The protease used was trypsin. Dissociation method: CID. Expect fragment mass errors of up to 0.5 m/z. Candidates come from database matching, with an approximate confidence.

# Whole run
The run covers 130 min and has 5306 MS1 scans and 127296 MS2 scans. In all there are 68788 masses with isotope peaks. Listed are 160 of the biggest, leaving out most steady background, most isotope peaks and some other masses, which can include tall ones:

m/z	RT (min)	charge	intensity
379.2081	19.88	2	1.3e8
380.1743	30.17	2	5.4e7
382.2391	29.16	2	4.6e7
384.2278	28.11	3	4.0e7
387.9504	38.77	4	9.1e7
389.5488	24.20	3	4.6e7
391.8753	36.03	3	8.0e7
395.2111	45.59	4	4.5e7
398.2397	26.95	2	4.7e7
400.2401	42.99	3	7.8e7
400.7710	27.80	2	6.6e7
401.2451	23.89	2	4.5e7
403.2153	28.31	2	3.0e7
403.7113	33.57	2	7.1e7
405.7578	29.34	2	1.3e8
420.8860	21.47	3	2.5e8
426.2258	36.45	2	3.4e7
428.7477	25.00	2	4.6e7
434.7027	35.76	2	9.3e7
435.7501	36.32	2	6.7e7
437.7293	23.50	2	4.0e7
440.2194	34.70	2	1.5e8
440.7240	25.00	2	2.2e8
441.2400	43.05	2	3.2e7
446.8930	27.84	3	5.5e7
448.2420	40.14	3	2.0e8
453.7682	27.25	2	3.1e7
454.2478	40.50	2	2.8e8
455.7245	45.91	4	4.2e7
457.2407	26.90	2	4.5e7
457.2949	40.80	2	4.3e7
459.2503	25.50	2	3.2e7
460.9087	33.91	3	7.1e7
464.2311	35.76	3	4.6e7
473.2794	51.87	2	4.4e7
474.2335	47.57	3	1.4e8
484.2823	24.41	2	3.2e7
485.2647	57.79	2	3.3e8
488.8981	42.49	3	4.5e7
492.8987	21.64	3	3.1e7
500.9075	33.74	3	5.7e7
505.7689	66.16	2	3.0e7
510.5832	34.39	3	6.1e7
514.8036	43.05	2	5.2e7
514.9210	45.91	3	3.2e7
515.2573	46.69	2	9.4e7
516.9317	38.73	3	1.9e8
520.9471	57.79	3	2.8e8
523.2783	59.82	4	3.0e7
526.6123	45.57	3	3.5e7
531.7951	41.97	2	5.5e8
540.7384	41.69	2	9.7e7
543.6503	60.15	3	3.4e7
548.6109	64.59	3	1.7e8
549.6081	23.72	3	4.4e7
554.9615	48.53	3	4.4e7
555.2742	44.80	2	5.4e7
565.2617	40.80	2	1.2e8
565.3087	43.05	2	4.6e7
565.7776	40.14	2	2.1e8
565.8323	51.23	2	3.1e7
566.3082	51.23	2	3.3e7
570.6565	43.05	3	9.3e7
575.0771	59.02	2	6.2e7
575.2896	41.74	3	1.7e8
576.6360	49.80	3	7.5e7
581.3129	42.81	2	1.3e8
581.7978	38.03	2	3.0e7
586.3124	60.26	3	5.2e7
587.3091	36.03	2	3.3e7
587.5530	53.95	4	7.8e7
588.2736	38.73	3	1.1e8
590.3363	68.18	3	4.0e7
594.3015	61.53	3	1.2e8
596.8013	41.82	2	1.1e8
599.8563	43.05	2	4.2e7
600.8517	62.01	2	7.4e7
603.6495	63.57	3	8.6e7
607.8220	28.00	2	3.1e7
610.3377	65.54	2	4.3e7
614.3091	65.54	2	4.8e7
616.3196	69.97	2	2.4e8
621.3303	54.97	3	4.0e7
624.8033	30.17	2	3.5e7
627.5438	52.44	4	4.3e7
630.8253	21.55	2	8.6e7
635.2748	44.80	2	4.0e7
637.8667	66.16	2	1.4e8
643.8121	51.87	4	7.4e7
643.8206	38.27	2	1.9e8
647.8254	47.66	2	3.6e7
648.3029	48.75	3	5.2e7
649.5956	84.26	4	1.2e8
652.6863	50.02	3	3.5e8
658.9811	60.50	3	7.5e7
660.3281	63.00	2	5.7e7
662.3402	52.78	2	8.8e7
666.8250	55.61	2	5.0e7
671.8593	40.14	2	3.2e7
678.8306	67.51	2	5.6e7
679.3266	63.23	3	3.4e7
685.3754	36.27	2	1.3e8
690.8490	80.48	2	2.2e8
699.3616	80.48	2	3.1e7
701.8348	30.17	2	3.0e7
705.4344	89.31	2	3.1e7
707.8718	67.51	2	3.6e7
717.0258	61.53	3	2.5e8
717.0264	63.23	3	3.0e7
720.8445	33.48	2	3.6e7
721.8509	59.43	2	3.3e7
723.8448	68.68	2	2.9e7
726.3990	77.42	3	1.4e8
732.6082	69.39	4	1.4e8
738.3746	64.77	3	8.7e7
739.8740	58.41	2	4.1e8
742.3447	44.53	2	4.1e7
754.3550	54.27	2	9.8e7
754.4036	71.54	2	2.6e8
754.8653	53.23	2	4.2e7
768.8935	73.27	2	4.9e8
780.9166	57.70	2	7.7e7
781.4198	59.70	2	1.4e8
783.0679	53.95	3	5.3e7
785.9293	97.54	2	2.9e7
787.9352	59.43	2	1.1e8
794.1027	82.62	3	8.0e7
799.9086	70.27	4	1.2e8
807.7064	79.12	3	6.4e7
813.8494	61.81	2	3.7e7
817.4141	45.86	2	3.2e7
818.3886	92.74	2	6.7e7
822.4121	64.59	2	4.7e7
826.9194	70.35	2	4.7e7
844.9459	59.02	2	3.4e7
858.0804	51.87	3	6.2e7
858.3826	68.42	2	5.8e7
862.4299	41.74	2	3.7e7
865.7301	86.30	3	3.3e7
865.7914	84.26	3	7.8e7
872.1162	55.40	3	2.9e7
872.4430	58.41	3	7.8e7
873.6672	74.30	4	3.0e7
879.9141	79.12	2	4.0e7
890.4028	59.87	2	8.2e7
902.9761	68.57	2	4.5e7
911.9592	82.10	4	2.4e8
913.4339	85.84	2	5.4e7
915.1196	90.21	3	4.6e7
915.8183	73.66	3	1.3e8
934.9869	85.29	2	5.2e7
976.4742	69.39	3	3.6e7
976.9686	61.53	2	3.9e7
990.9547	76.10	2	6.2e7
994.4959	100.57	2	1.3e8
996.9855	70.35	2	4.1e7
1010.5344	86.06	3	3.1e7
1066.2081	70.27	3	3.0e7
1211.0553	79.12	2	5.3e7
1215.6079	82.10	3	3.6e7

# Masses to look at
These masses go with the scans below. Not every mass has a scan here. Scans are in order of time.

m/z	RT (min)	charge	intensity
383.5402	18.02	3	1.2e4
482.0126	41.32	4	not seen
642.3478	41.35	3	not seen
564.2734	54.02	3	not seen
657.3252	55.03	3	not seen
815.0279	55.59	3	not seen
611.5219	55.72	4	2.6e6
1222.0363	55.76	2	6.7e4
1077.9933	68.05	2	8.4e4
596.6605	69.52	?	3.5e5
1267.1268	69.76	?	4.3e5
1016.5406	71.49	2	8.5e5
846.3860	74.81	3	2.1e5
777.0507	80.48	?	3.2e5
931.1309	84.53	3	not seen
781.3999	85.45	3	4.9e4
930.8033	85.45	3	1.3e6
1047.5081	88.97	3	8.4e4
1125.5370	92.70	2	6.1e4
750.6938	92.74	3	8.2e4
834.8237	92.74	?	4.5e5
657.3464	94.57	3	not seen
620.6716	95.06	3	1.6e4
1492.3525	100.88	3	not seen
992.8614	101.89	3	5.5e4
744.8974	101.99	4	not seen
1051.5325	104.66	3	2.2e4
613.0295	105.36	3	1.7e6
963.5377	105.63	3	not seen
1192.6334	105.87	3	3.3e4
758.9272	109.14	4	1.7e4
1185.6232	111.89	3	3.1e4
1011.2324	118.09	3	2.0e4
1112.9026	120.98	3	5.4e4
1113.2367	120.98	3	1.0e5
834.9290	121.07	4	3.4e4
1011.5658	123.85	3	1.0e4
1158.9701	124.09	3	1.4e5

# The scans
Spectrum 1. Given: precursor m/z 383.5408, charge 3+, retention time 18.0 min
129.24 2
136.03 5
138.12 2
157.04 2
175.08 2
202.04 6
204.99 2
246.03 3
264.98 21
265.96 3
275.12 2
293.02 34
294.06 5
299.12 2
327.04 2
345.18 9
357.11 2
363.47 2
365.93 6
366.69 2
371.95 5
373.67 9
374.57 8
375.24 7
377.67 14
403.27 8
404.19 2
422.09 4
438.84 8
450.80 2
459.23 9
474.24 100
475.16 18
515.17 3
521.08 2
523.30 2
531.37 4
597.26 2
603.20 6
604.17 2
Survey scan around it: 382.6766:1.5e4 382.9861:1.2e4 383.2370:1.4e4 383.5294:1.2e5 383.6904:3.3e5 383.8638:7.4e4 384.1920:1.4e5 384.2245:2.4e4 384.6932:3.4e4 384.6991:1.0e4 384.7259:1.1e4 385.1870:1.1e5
Fragment ions:
y2: 275.12
b6^2+ or y6^2+: 373.67
a3: 375.24
prec-H2O^3+: 377.67
y3 or b3: 403.27
y4: 531.37
First choice: C(+57.02)LESQKQKK (high)

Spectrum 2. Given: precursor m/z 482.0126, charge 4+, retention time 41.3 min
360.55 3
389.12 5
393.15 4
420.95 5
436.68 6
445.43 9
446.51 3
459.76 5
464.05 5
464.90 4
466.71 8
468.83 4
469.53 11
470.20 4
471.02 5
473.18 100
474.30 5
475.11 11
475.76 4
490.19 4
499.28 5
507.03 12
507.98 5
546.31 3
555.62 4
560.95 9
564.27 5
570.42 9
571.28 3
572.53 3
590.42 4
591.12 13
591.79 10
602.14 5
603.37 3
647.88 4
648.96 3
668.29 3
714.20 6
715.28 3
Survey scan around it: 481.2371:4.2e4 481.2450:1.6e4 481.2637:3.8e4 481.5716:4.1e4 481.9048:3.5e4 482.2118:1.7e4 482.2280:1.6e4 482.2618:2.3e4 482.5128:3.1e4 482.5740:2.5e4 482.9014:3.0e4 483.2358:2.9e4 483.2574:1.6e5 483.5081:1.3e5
Fragment ions: none made
First choice: not identified

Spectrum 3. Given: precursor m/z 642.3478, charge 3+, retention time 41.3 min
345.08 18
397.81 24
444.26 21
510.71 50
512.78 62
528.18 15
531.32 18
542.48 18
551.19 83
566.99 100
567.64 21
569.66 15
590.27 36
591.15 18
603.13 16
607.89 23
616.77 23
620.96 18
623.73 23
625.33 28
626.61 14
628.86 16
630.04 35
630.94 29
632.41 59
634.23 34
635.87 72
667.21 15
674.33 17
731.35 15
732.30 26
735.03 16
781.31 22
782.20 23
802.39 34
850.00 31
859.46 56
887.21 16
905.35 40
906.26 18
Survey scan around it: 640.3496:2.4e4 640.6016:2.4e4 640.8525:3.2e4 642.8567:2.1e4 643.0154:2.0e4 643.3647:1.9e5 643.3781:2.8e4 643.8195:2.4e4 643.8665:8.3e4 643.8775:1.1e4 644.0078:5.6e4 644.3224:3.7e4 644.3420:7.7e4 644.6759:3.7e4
Fragment ions:
y9^2+ or b8^2+: 510.71
y14^3+: 566.99
b10^2+: 603.13
y13^2+: 781.31
y14^2+: 850.00
y8 or b7: 905.35
First choice: LIHVQKWN(+0.98)GQETTLTR (high) or LIHVQ(+0.98)KWNGQETTLTR (very low)

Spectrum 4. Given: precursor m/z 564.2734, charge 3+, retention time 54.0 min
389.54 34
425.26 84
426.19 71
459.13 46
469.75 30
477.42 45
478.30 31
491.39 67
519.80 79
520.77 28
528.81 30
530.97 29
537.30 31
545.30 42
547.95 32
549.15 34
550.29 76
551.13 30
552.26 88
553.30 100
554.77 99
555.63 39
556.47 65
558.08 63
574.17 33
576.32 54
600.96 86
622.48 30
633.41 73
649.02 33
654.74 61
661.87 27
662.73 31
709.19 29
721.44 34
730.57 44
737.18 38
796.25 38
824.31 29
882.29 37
Fragment ions:
y5: 459.13
y6: 574.17
y12^2+: 633.41
b6: 709.19
y7 or b14^2+: 737.18
b7: 796.25
y8: 824.31
First choice: PSLQPWSASYDPGSAK (high)

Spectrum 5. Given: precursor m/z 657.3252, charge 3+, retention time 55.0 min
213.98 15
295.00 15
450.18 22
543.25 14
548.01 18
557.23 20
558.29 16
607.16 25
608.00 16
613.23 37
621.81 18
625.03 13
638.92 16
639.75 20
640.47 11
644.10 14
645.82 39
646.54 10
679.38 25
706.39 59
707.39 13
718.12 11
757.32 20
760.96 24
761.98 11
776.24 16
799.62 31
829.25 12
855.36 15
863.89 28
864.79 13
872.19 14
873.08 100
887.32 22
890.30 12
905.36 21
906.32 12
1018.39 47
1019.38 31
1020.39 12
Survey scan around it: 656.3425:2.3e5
Fragment ions:
y3: 450.18
b5: 557.23
y9^2+: 607.16
y4: 613.23
b6: 644.10
b12^2+: 679.38
b7: 757.32
b13^2+: 760.96
y13^2+: 829.25
y6: 855.36
y14^2+: 872.19
First choice: ILSNESLTQENQYFQR (very high)

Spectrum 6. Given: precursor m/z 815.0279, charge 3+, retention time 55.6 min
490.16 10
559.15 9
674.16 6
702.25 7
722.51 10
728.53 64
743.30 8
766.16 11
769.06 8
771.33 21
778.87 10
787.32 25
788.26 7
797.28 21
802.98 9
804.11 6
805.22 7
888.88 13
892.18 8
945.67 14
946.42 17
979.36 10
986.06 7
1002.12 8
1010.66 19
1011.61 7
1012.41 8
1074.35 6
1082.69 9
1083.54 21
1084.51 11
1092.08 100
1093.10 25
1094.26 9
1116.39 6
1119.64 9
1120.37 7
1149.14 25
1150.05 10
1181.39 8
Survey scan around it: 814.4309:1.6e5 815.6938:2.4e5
Fragment ions:
y8^2+: 490.16
y4: 559.15
y5: 674.16
y18^3+: 728.53
b6-NH3 or y6-H2O: 787.32
y6: 805.22
y15^2+: 888.88
y7: 892.18
y16^2+: 945.67
y8: 979.36
y17^2+: 1010.66
y18^2+: 1092.08
b19^2+: 1149.14
y10: 1181.39
First choice: FIYENHPDVFSDSSMDHFQK (very high)

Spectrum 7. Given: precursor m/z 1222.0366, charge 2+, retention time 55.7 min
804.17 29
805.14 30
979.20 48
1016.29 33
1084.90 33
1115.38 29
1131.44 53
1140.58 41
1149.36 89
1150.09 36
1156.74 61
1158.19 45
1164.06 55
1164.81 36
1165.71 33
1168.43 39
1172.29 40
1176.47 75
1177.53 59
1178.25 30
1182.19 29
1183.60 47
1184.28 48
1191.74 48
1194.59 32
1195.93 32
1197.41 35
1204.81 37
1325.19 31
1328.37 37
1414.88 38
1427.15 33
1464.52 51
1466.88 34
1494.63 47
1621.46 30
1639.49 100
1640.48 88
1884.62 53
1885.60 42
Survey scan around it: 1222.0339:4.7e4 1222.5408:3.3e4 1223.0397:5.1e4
Fragment ions:
b6: 804.17
y6: 805.14
y8: 979.20
b8: 1016.29
b18^2+: 1084.90
b9: 1115.38
y11: 1328.37
b12: 1464.52
y14: 1639.49
y14 isotope: 1640.48
b16: 1884.62
b16 isotope: 1885.60
First choice: FIYENHPDVFSDSSMDHFQK (high)

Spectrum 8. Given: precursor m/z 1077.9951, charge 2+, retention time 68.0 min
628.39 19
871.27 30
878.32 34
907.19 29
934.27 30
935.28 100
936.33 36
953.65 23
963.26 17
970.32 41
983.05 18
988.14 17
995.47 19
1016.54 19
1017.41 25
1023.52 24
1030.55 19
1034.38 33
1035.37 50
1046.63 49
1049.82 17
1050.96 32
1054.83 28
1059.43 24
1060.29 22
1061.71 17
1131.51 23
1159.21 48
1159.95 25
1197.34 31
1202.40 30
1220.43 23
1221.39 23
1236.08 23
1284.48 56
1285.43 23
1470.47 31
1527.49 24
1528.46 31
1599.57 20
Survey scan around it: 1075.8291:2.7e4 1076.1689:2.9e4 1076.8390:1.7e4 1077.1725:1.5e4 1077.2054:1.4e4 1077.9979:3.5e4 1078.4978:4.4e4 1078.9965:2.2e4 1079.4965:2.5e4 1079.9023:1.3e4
Fragment ions:
b8: 871.27
y9: 878.32
y10: 935.28
y10 isotope: 936.33
y11-NH3: 1017.41
y11: 1034.38
y20^2+: 1049.82
y12: 1197.34
b11-H2O: 1202.40
b11: 1220.43
y13: 1284.48
y13 isotope: 1285.43
y14: 1470.47
y15: 1527.49
First choice: GQIEEAGWSYVGGWTGQ(+0.98)GGSK (moderate)

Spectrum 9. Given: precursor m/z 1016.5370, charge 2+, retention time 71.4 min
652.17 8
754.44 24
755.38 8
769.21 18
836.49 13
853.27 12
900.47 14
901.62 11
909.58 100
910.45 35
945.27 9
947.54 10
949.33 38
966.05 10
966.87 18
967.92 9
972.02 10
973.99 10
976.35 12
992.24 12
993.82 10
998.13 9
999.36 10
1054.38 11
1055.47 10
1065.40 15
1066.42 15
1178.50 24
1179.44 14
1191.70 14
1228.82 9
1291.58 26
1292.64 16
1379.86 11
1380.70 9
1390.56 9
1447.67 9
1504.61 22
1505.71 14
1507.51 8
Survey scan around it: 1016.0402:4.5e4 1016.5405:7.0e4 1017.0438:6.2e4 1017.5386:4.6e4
Fragment ions:
b9-NH3: 836.49
b9: 853.27
y16^2+: 909.58
b10-NH3: 949.33
First choice: VNPCIGGVILFHETLYEK (high)

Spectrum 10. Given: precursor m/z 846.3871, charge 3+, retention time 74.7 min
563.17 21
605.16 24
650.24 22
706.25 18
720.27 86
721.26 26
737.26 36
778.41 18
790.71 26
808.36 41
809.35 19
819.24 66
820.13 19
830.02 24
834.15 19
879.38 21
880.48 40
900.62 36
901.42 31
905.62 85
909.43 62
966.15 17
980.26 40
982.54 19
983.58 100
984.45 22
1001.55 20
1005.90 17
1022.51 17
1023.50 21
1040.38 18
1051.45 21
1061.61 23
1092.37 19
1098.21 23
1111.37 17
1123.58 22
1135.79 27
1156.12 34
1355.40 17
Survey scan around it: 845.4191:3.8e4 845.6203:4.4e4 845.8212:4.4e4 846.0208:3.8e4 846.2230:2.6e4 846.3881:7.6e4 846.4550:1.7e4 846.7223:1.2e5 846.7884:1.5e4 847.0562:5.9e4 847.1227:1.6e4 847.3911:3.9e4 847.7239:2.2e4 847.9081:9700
Fragment ions: none made
First choice: no peptide assigned

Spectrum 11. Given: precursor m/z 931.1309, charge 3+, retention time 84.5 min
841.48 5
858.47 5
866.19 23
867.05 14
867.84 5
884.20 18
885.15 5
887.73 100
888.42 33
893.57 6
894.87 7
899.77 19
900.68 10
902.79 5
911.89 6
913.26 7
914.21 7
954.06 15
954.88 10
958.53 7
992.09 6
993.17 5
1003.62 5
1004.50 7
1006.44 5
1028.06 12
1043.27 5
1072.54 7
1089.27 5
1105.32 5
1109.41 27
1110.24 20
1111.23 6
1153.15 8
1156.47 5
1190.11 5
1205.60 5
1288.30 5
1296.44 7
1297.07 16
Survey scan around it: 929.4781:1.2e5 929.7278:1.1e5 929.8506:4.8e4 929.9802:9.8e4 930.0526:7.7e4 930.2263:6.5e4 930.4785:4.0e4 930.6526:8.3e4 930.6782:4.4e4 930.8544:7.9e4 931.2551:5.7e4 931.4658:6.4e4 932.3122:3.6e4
Fragment ions:
y17^2+: 958.53
b9-NH3: 1006.44
y20^2+: 1153.15
y11: 1156.47
y23^2+: 1297.07
First choice: AQDTAELFFEDVRLPANALLGEEN(+0.98)K (very low) or AQDTAELFFEDVRLPAN(+0.98)ALLGEENK (very low)

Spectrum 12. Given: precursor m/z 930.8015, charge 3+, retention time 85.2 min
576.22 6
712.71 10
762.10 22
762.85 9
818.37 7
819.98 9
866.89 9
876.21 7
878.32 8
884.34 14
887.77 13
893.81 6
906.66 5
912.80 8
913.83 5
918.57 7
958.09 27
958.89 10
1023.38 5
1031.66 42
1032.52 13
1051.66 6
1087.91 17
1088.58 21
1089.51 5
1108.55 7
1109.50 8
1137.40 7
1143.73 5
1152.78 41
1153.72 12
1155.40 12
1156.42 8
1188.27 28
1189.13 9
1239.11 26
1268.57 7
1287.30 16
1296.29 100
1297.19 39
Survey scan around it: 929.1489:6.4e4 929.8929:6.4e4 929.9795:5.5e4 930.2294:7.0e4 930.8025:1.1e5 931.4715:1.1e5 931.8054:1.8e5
Fragment ions:
y5: 576.22
y13^2+: 712.71
b13^2+: 762.10
b14^2+: 818.37
y15^2+: 819.98
b15^2+: 866.89
y16^2+: 884.34
y17^2+: 958.09
b9: 1023.38
y18^2+: 1031.66
b19^2+: 1051.66
y19^2+: 1087.91
b20^2+: 1108.55
y20-H2O^2+: 1143.73
y20^2+: 1152.78
y11: 1155.40
y11 isotope: 1156.42
y21^2+: 1188.27
y22^2+: 1239.11
y12: 1268.57
y23-H2O^2+: 1287.30
y23^2+: 1296.29
First choice: AQDTAELFFEDVRLPANALLGEENK (very high)

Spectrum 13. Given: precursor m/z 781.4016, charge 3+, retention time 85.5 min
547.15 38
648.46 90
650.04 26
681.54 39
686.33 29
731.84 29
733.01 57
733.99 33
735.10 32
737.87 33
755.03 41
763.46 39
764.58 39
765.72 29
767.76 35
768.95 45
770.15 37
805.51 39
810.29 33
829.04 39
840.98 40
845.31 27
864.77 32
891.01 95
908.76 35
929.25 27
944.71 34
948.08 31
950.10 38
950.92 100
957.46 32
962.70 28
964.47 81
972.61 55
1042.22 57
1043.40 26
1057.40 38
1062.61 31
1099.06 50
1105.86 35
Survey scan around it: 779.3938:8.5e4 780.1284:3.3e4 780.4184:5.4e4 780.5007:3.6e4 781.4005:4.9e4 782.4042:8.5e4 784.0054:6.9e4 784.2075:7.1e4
Fragment ions:
b13^2+: 650.04
y6: 686.33
b15^2+: 764.58
y14^2+: 805.51
b16^2+: 829.04
y15^2+: 840.98
b17^2+: 864.77
y8: 929.25
y18-H2O^2+: 962.70
b20^2+: 1042.22
b11: 1057.40
First choice: VGDEGGFAPNILENNEALELLK (high)

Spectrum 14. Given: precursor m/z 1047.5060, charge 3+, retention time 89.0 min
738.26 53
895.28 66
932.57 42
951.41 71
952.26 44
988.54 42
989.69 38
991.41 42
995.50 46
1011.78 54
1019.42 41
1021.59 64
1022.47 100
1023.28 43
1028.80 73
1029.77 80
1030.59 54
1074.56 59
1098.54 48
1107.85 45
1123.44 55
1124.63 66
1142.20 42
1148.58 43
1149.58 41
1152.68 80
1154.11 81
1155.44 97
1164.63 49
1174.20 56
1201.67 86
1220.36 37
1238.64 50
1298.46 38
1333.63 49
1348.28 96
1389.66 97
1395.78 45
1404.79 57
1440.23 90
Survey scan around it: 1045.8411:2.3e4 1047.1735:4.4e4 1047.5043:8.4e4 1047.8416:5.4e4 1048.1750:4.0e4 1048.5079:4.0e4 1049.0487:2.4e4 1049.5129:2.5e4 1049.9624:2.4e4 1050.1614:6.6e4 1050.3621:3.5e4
Fragment ions:
y6: 738.26
y16^2+: 895.28
b8: 951.41
b8 isotope: 952.26
y9: 1022.47
y9 isotope: 1023.28
y10: 1123.44
b21^2+: 1152.68
b11: 1238.64
b25^2+: 1389.66
First choice: YWVNTLSSSSLLTN(+0.98)ADYTTGQVFDLSEK (low) or YWVNTLSSSSLLTNADYTTGQ(+0.98)VFDLSEK (very low) or YWVNTLSSSSLLTNADYTTGQVFDLSEK with an M+1 precursor (very low) or YWVN(+0.98)TLSSSSLLTNADYTTGQVFDLSEK (very low)

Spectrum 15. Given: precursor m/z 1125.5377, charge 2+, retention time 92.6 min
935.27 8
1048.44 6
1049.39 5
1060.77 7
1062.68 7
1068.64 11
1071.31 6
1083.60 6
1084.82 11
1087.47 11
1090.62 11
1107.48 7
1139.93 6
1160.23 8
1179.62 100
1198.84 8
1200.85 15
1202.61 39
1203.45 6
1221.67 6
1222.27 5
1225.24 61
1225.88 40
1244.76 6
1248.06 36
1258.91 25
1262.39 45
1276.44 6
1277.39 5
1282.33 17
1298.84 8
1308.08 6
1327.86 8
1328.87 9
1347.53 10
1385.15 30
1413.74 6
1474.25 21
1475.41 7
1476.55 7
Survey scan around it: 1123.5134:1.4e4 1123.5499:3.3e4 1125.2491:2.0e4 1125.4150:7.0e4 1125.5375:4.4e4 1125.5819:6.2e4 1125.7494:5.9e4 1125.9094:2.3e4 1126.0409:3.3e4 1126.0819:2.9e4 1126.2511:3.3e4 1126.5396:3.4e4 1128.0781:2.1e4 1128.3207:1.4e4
Fragment ions:
y7: 935.27
y8: 1048.44
y8 isotope: 1049.39
b10-H2O: 1071.31
b11: 1202.61
b11 isotope: 1203.45
y10: 1276.44
y10 isotope: 1277.39
y11: 1347.53
First choice: ETSSLQEQADILYMLYSMK (high)

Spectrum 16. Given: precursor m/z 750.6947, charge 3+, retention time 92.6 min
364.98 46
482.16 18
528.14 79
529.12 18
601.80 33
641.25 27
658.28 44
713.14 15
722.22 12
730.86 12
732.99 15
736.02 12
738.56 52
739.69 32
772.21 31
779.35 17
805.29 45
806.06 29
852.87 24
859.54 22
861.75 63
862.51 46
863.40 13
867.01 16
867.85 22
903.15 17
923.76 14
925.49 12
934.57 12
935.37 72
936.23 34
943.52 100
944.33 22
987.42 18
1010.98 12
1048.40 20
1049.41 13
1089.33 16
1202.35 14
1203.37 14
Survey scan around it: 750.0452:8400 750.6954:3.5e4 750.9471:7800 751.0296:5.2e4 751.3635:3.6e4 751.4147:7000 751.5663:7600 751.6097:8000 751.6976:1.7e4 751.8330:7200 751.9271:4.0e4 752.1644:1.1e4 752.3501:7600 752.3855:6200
The same neutral mass as scan 15, at another charge and at about the same time. The peaks in common include scan 15's b11, y7 and y8.
Fragment ions:
y3: 364.98
y4: 528.14
y4 isotope: 529.12
b11^2+: 601.80
y5: 641.25
b12^2+: 658.28
b13-H2O^2+: 730.86
y12^2+: 738.56
y6: 772.21
b14^2+: 805.29
b15-H2O^2+: 852.87
b15^2+: 861.75
y14^2+: 867.01
y15^2+: 923.76
b16-H2O^2+: 934.57
y7: 935.37
y7 isotope: 936.23
b16^2+: 943.52
b17^2+: 987.42
y17^2+: 1010.98
y8: 1048.40
y8 isotope: 1049.41
b10: 1089.33
b11: 1202.35
First choice: ETSSLQEQADILYMLYSMK (very high)

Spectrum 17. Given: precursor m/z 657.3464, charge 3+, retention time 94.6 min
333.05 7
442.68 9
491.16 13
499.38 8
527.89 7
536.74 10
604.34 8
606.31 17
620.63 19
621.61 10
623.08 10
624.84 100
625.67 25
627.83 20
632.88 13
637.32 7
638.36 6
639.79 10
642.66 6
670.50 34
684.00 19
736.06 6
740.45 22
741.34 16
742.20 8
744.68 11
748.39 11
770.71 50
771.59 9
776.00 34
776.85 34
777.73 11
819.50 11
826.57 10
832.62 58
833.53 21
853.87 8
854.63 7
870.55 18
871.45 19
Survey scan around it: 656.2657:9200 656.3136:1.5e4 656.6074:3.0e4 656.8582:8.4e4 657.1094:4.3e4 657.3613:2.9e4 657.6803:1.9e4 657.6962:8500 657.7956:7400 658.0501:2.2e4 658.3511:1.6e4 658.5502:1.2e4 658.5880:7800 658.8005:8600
Fragment ions:
y3: 333.05
y5: 491.16
b9^2+: 527.89
y6: 604.34
b12^2+: 684.00
b13^2+: 740.45
b14^2+: 776.00
b15^2+: 819.50
b16-H2O^2+: 853.87
First choice: FTFELSESLQAILASSAR (high)

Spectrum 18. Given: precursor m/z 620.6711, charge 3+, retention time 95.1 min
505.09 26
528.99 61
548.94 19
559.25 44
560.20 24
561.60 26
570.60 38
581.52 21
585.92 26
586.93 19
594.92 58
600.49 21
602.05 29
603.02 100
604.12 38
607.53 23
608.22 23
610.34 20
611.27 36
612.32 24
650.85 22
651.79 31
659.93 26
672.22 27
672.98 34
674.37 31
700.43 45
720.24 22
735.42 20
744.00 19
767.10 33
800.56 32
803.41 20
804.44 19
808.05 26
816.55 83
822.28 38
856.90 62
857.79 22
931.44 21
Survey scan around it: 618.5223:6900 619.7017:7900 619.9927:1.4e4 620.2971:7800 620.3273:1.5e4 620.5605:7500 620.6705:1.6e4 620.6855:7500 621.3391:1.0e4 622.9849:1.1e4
Fragment ions:
y5: 559.25
y10^2+: 581.52
b10-H2O^2+: 585.92
b10^2+: 594.92
b11^2+: 651.79
y6: 672.22
y13^2+: 767.10
y7: 803.41
y14^2+: 816.55
b14^2+: 822.28
y8: 931.44
First choice: N(+0.98)LVNKEVMQMLVELAK (moderate) or NLVN(+0.98)KEVMQMLVELAK (very low)

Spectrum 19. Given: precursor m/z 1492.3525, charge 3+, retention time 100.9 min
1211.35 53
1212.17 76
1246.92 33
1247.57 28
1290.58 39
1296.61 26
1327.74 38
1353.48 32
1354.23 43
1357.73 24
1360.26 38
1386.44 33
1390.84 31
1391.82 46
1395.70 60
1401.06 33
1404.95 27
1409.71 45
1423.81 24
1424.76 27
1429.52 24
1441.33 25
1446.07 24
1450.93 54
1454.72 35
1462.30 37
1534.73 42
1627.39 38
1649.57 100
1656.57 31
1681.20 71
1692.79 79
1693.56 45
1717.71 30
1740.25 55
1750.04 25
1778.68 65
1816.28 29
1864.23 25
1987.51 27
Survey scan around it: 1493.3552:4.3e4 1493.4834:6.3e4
Fragment ions:
y22^2+: 1246.92
y23^2+: 1296.61
y24^2+: 1353.48
y38-H2O^3+: 1423.81
y29^2+: 1649.57
y30^2+: 1692.79
y33^2+: 1864.23
First choice: TSVSEMLETLSDDDFVNVASFNSNAQDVSC(+57.02)FQHLVQAN(+0.98)VR (very low) or TSVSEMLETLSDDDFVNVASFNSNAQDVSC(+57.02)FQHLVQ(+0.98)ANVR (very low) or TSVSEMLETLSDDDFVNVASFNSNAQDVSC(+57.02)FQ(+0.98)HLVQANVR (very low)

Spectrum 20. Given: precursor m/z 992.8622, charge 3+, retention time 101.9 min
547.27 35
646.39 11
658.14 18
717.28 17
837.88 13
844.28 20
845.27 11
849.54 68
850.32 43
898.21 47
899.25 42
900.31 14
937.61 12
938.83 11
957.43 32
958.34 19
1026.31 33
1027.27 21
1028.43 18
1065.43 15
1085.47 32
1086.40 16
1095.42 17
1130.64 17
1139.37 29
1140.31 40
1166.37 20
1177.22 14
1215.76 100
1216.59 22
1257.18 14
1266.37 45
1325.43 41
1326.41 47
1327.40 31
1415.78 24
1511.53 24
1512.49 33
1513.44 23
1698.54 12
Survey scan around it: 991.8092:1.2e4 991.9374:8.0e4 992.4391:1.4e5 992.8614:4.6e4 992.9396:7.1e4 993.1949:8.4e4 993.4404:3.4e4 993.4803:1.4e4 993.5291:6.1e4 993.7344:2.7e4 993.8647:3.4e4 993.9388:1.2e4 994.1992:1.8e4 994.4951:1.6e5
Fragment ions:
y4: 547.27
y5: 646.39
y6: 717.28
b15^2+: 837.88
b20^2+: 1095.42
b21^2+: 1130.64
b22^2+: 1166.37
b23^2+: 1215.76
b24-H2O^2+: 1257.18
b24^2+: 1266.37
First choice: EVLAQLHEEAQLLAELSDQAAAVTWLK (high)

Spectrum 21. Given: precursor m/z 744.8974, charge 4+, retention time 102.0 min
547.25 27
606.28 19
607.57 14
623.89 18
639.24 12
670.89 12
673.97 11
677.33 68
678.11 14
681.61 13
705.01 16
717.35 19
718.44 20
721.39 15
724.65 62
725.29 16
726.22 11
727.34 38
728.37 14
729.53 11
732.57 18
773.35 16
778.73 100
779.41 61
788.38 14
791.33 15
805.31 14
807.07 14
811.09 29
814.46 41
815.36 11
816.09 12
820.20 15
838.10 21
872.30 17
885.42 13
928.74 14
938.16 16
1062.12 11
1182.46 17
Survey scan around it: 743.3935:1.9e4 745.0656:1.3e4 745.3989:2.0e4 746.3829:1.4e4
Same neutral mass as scan 20, in a different charge state and at about the same time. Recurring here: scan 20's b15^2+, y4 and y6.
Fragment ions:
y4: 547.25
b12^2+: 681.61
y6: 717.35
b14^2+ or b7-H2O: 773.35
y7: 788.38
b7: 791.33
b15^2+: 838.10
b17^2+: 938.16
First choice: EVLAQLHEEAQLLAELSDQAAAVTWLK (high)

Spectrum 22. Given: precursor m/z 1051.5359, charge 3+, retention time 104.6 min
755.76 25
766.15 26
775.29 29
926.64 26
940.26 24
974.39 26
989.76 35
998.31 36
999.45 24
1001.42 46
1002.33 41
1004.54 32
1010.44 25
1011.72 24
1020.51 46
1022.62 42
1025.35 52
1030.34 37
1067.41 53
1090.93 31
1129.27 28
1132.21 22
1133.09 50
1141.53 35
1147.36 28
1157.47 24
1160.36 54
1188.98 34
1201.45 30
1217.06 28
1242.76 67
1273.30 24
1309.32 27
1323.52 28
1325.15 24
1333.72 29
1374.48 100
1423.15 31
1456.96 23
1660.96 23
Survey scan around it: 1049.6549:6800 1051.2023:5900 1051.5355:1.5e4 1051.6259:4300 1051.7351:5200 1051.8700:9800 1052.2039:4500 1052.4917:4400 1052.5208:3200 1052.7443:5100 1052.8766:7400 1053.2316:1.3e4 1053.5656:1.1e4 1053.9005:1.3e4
Fragment ions:
y7: 775.29
y9: 1001.42
b19-H2O^2+: 1010.44
b10: 1030.34
b22^2+: 1188.98
y11: 1201.45
y24-H2O^2+: 1323.52
b25^2+: 1374.48
First choice: VGEMAPPNAYTVTDLVEYSIIIEQLSNGK with an M+1 precursor (low)

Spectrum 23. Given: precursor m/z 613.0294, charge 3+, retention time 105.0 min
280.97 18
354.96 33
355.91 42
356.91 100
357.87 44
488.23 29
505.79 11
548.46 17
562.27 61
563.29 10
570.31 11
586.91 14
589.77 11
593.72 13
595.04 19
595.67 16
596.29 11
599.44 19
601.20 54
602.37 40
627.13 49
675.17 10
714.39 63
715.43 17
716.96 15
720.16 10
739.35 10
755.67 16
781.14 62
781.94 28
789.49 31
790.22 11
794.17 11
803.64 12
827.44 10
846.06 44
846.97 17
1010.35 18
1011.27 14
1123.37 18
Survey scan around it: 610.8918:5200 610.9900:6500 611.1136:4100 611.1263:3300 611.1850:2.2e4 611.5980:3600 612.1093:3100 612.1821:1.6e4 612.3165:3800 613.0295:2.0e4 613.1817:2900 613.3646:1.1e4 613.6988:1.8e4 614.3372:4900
Fragment ions:
y4: 488.23
b8^2+: 505.79
b9^2+: 562.27
y5: 601.20
b11^2+: 675.17
y6: 714.39
y6 isotope: 715.43
y12^2+: 716.96
b13^2+: 789.49
b6: 794.17
y7: 827.44
b14^2+: 846.06
b8: 1010.35
b8 isotope: 1011.27
b9: 1123.37
First choice: KYLEFISEIIIEVLK (very high)

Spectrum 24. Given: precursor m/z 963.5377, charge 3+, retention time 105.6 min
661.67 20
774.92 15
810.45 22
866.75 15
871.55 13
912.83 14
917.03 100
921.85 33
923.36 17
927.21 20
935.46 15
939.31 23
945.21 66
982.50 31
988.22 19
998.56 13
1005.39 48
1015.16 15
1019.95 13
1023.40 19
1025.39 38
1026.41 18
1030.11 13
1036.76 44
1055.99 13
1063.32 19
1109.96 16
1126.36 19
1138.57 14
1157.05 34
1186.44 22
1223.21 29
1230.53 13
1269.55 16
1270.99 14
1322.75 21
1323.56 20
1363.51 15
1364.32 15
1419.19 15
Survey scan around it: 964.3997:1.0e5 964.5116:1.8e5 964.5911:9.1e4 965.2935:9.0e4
Fragment ions:
b15-H2O^2+: 774.92
y16^2+: 810.45
y10: 1025.39
y10 isotope: 1026.41
y11: 1138.57
b12: 1269.55
y13: 1322.75
y13 isotope: 1323.56
First choice: IQNPVAFLSSVLPSLPSIPPTNAMGLPK (low)

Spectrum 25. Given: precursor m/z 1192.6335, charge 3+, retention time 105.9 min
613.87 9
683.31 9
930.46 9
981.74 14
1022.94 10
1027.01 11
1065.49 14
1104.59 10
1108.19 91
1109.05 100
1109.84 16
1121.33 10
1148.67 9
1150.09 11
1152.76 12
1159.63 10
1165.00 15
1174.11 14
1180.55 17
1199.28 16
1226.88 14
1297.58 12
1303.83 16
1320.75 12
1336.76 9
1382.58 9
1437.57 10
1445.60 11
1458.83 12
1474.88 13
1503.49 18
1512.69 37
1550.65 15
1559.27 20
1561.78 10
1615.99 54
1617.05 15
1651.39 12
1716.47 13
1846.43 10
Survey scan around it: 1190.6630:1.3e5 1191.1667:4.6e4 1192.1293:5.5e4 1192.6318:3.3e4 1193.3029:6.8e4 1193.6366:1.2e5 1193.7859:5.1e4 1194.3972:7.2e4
Fragment ions:
b17-H2O^2+: 930.46
b9: 981.74
y9: 1065.49
b11-NH3: 1152.76
b23^2+: 1320.75
b25^2+: 1445.60
y26-H2O^2+: 1503.49
y26^2+: 1512.69
b27^2+: 1559.27
y27^2+: 1561.78
b28^2+: 1615.99
b29^2+: 1651.39
First choice: NILLVPIAFTSDHIETLYELDIEYSQVLAQK (high)

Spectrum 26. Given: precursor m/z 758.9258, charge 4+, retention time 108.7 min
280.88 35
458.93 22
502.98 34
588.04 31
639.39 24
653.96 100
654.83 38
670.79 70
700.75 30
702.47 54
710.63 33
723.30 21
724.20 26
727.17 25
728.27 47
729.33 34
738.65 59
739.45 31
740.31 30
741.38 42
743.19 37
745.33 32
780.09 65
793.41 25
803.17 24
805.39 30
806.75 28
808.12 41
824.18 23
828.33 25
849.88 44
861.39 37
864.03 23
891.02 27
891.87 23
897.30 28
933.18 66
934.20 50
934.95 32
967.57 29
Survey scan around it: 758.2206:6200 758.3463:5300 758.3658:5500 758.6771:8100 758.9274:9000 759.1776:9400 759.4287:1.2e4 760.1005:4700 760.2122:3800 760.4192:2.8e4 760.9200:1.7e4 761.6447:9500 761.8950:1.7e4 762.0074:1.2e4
Fragment ions:
y12^2+: 653.96
y13^2+: 710.63
b8: 723.30
b16^2+: 806.75
y16^2+: 861.39
First choice: IVAVIGAVVDVQFDEGLPPILNALEVQGR with an M+1 precursor (low) or IVAVIGAVVDVQFDEGLPPILN(+0.98)ALEVQGR (very low)

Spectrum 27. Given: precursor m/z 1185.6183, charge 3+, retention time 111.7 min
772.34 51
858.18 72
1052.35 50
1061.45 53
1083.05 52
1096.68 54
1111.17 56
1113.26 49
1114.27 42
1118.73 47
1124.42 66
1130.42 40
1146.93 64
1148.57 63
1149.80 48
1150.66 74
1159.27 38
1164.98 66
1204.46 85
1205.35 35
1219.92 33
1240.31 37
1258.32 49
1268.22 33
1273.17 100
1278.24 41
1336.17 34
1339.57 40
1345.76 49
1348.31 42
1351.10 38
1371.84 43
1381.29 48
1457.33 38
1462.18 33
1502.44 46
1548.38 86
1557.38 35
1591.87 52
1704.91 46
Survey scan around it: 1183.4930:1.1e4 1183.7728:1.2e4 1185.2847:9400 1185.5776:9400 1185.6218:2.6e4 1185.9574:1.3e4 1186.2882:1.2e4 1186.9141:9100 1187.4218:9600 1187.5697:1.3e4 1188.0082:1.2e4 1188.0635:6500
Fragment ions: none made
First choice: no peptide assigned

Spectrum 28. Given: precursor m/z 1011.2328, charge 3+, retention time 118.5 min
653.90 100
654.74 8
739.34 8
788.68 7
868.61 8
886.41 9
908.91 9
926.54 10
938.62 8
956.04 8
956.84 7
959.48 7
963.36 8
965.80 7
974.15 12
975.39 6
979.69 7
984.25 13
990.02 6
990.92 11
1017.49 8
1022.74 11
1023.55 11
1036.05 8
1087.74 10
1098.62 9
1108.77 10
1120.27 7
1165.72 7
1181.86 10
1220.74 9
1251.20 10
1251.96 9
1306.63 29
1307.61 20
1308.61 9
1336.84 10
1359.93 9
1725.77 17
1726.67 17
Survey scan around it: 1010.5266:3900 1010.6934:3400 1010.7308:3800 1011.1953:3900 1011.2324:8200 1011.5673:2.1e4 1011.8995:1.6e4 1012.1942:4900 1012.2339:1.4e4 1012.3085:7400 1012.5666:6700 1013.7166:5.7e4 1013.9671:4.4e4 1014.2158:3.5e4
Fragment ions:
y12^2+: 653.90
y14^2+: 739.34
y8: 886.41
b20^2+: 1017.49
y12: 1306.63
y12 isotope: 1307.61
b26^2+: 1336.84
b17: 1725.77
b17 isotope: 1726.67
First choice: IVAVIGAVVDVQFDEGLPPILNALEVQGR (low)

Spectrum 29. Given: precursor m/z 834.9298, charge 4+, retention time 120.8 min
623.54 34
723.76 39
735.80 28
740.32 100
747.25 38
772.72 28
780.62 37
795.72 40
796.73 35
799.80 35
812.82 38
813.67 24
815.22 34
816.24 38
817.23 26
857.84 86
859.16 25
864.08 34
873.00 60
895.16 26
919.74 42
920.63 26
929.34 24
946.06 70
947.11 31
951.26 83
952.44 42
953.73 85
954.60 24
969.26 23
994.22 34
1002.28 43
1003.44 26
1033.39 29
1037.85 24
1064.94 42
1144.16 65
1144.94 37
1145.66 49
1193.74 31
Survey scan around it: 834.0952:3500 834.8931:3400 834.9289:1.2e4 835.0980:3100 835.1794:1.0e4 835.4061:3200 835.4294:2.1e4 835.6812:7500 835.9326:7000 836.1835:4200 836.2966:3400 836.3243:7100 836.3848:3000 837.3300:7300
Fragment ions:
y21^3+: 735.80
y7: 747.25
b15^2+: 873.00
b16^2+: 929.34
y18^2+: 946.06
y9: 951.26
y9 isotope: 952.44
b17^2+: 994.22
y10-NH3: 1033.39
y20^2+: 1037.85
b20^2+: 1144.16
b21^2+: 1193.74
First choice: QFEMEELILELAAQVLEDKGVGFGLVDSEK (high)

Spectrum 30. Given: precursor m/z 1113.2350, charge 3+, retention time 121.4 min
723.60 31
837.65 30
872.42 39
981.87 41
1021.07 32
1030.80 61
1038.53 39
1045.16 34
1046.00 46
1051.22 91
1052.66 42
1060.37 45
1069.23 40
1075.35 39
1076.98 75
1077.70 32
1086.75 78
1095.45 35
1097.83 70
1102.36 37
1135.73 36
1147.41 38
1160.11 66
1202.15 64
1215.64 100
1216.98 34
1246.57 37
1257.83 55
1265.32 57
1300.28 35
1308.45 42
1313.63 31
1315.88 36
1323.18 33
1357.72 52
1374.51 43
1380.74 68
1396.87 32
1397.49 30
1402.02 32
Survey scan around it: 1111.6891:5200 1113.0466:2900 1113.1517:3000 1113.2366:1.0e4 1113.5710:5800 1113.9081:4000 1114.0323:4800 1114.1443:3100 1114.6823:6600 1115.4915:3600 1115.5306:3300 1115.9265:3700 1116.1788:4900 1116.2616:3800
Fragment ions:
y19^2+: 981.87
y20^2+: 1038.53
y23^2+: 1215.64
b25^2+: 1380.74
First choice: QFEMEELILELAAQVLEDKGVGFGLVDSEK with an M+1 precursor (very low)

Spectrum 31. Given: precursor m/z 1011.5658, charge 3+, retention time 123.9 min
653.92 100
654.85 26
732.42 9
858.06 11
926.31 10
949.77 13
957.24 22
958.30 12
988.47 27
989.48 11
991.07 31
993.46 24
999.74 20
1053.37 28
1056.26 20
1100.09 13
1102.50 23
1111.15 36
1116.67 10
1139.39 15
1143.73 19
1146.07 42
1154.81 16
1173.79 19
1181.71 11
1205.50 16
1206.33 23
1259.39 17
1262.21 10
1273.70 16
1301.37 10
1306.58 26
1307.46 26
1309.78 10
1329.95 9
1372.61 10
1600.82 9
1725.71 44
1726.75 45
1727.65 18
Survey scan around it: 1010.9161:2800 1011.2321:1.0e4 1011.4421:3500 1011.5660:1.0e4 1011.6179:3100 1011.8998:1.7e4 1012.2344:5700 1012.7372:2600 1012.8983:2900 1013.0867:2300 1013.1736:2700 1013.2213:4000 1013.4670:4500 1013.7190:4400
Fragment ions: none made
First choice: no confident match

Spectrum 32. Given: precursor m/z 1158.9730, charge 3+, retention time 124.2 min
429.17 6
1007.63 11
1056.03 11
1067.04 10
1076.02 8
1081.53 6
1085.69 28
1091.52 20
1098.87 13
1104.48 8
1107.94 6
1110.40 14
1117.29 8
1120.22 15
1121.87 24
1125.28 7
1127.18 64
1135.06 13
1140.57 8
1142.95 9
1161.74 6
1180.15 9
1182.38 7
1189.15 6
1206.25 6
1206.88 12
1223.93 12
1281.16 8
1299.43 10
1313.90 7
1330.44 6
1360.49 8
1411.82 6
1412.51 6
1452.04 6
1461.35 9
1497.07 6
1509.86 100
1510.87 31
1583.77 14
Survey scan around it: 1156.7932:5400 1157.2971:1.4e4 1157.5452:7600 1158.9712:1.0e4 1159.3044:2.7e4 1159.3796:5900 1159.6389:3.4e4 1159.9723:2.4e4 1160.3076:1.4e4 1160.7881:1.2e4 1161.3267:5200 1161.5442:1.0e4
Fragment ions:
y27^3+: 1056.03
y19^2+: 1098.87
y29-H2O^3+ or y10: 1120.22
y21^2+: 1223.93
y22^2+: 1281.16
y24^2+: 1411.82
y25^2+: 1461.35
y26^2+: 1509.86
y27^2+: 1583.77
First choice: VPLFPVFDLSYFIVSIIYLKYEPGAVELSR (low) or VPLFPVFDLSYFIVSILYLKYEPGAVELSR (very low)

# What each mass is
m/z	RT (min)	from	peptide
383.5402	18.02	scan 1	C(+57.02)LESQKQKK
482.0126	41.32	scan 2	unknown
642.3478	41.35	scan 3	LIHVQKWN(+0.98)GQETTLTR (site uncertain)
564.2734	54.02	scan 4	PSLQPWSASYDPGSAK
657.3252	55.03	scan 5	ILSNESLTQENQYFQR
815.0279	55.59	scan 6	FIYENHPDVFSDSSMDHFQK
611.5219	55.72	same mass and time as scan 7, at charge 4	FIYENHPDVFSDSSMDHFQK
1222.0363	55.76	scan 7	FIYENHPDVFSDSSMDHFQK
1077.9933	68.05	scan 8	GQIEEAGWSYVGGWTGQ(+0.98)GGSK (uncertain)
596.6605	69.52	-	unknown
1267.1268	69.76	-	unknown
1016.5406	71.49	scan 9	VNPCIGGVILFHETLYEK
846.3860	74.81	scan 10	unknown
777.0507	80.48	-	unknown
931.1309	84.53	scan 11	AQDTAELFFEDVRLPANALLGEEN(+0.98)K (only a guess)
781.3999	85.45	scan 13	VGDEGGFAPNILENNEALELLK
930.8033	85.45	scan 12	AQDTAELFFEDVRLPANALLGEENK
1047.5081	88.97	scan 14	YWVNTLSSSSLLTN(+0.98)ADYTTGQVFDLSEK (uncertain)
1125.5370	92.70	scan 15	ETSSLQEQADILYMLYSMK
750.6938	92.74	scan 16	ETSSLQEQADILYMLYSMK
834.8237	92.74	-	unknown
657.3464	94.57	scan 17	FTFELSESLQAILASSAR
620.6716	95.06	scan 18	N(+0.98)LVNKEVMQMLVELAK (site uncertain)
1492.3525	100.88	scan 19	TSVSEMLETLSDDDFVNVASFNSNAQDVSC(+57.02)FQHLVQAN(+0.98)VR (only a guess)
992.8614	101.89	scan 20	EVLAQLHEEAQLLAELSDQAAAVTWLK
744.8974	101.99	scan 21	EVLAQLHEEAQLLAELSDQAAAVTWLK
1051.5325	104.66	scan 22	VGEMAPPNAYTVTDLVEYSIIIEQLSNGK with an M+1 precursor (only a guess)
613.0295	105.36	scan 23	KYLEFISEIIIEVLK
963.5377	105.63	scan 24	IQNPVAFLSSVLPSLPSIPPTNAMGLPK (uncertain)
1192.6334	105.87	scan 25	NILLVPIAFTSDHIETLYELDIEYSQVLAQK
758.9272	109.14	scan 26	IVAVIGAVVDVQFDEGLPPILNALEVQGR with an M+1 precursor (only a guess)
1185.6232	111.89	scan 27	unknown
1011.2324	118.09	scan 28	IVAVIGAVVDVQFDEGLPPILNALEVQGR (uncertain)
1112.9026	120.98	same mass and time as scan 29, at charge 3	QFEMEELILELAAQVLEDKGVGFGLVDSEK
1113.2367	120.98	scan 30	QFEMEELILELAAQVLEDKGVGFGLVDSEK with an M+1 precursor (only a guess)
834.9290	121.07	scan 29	QFEMEELILELAAQVLEDKGVGFGLVDSEK
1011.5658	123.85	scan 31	unknown
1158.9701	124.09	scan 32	VPLFPVFDLSYFIVSIIYLKYEPGAVELSR (I or L uncertain)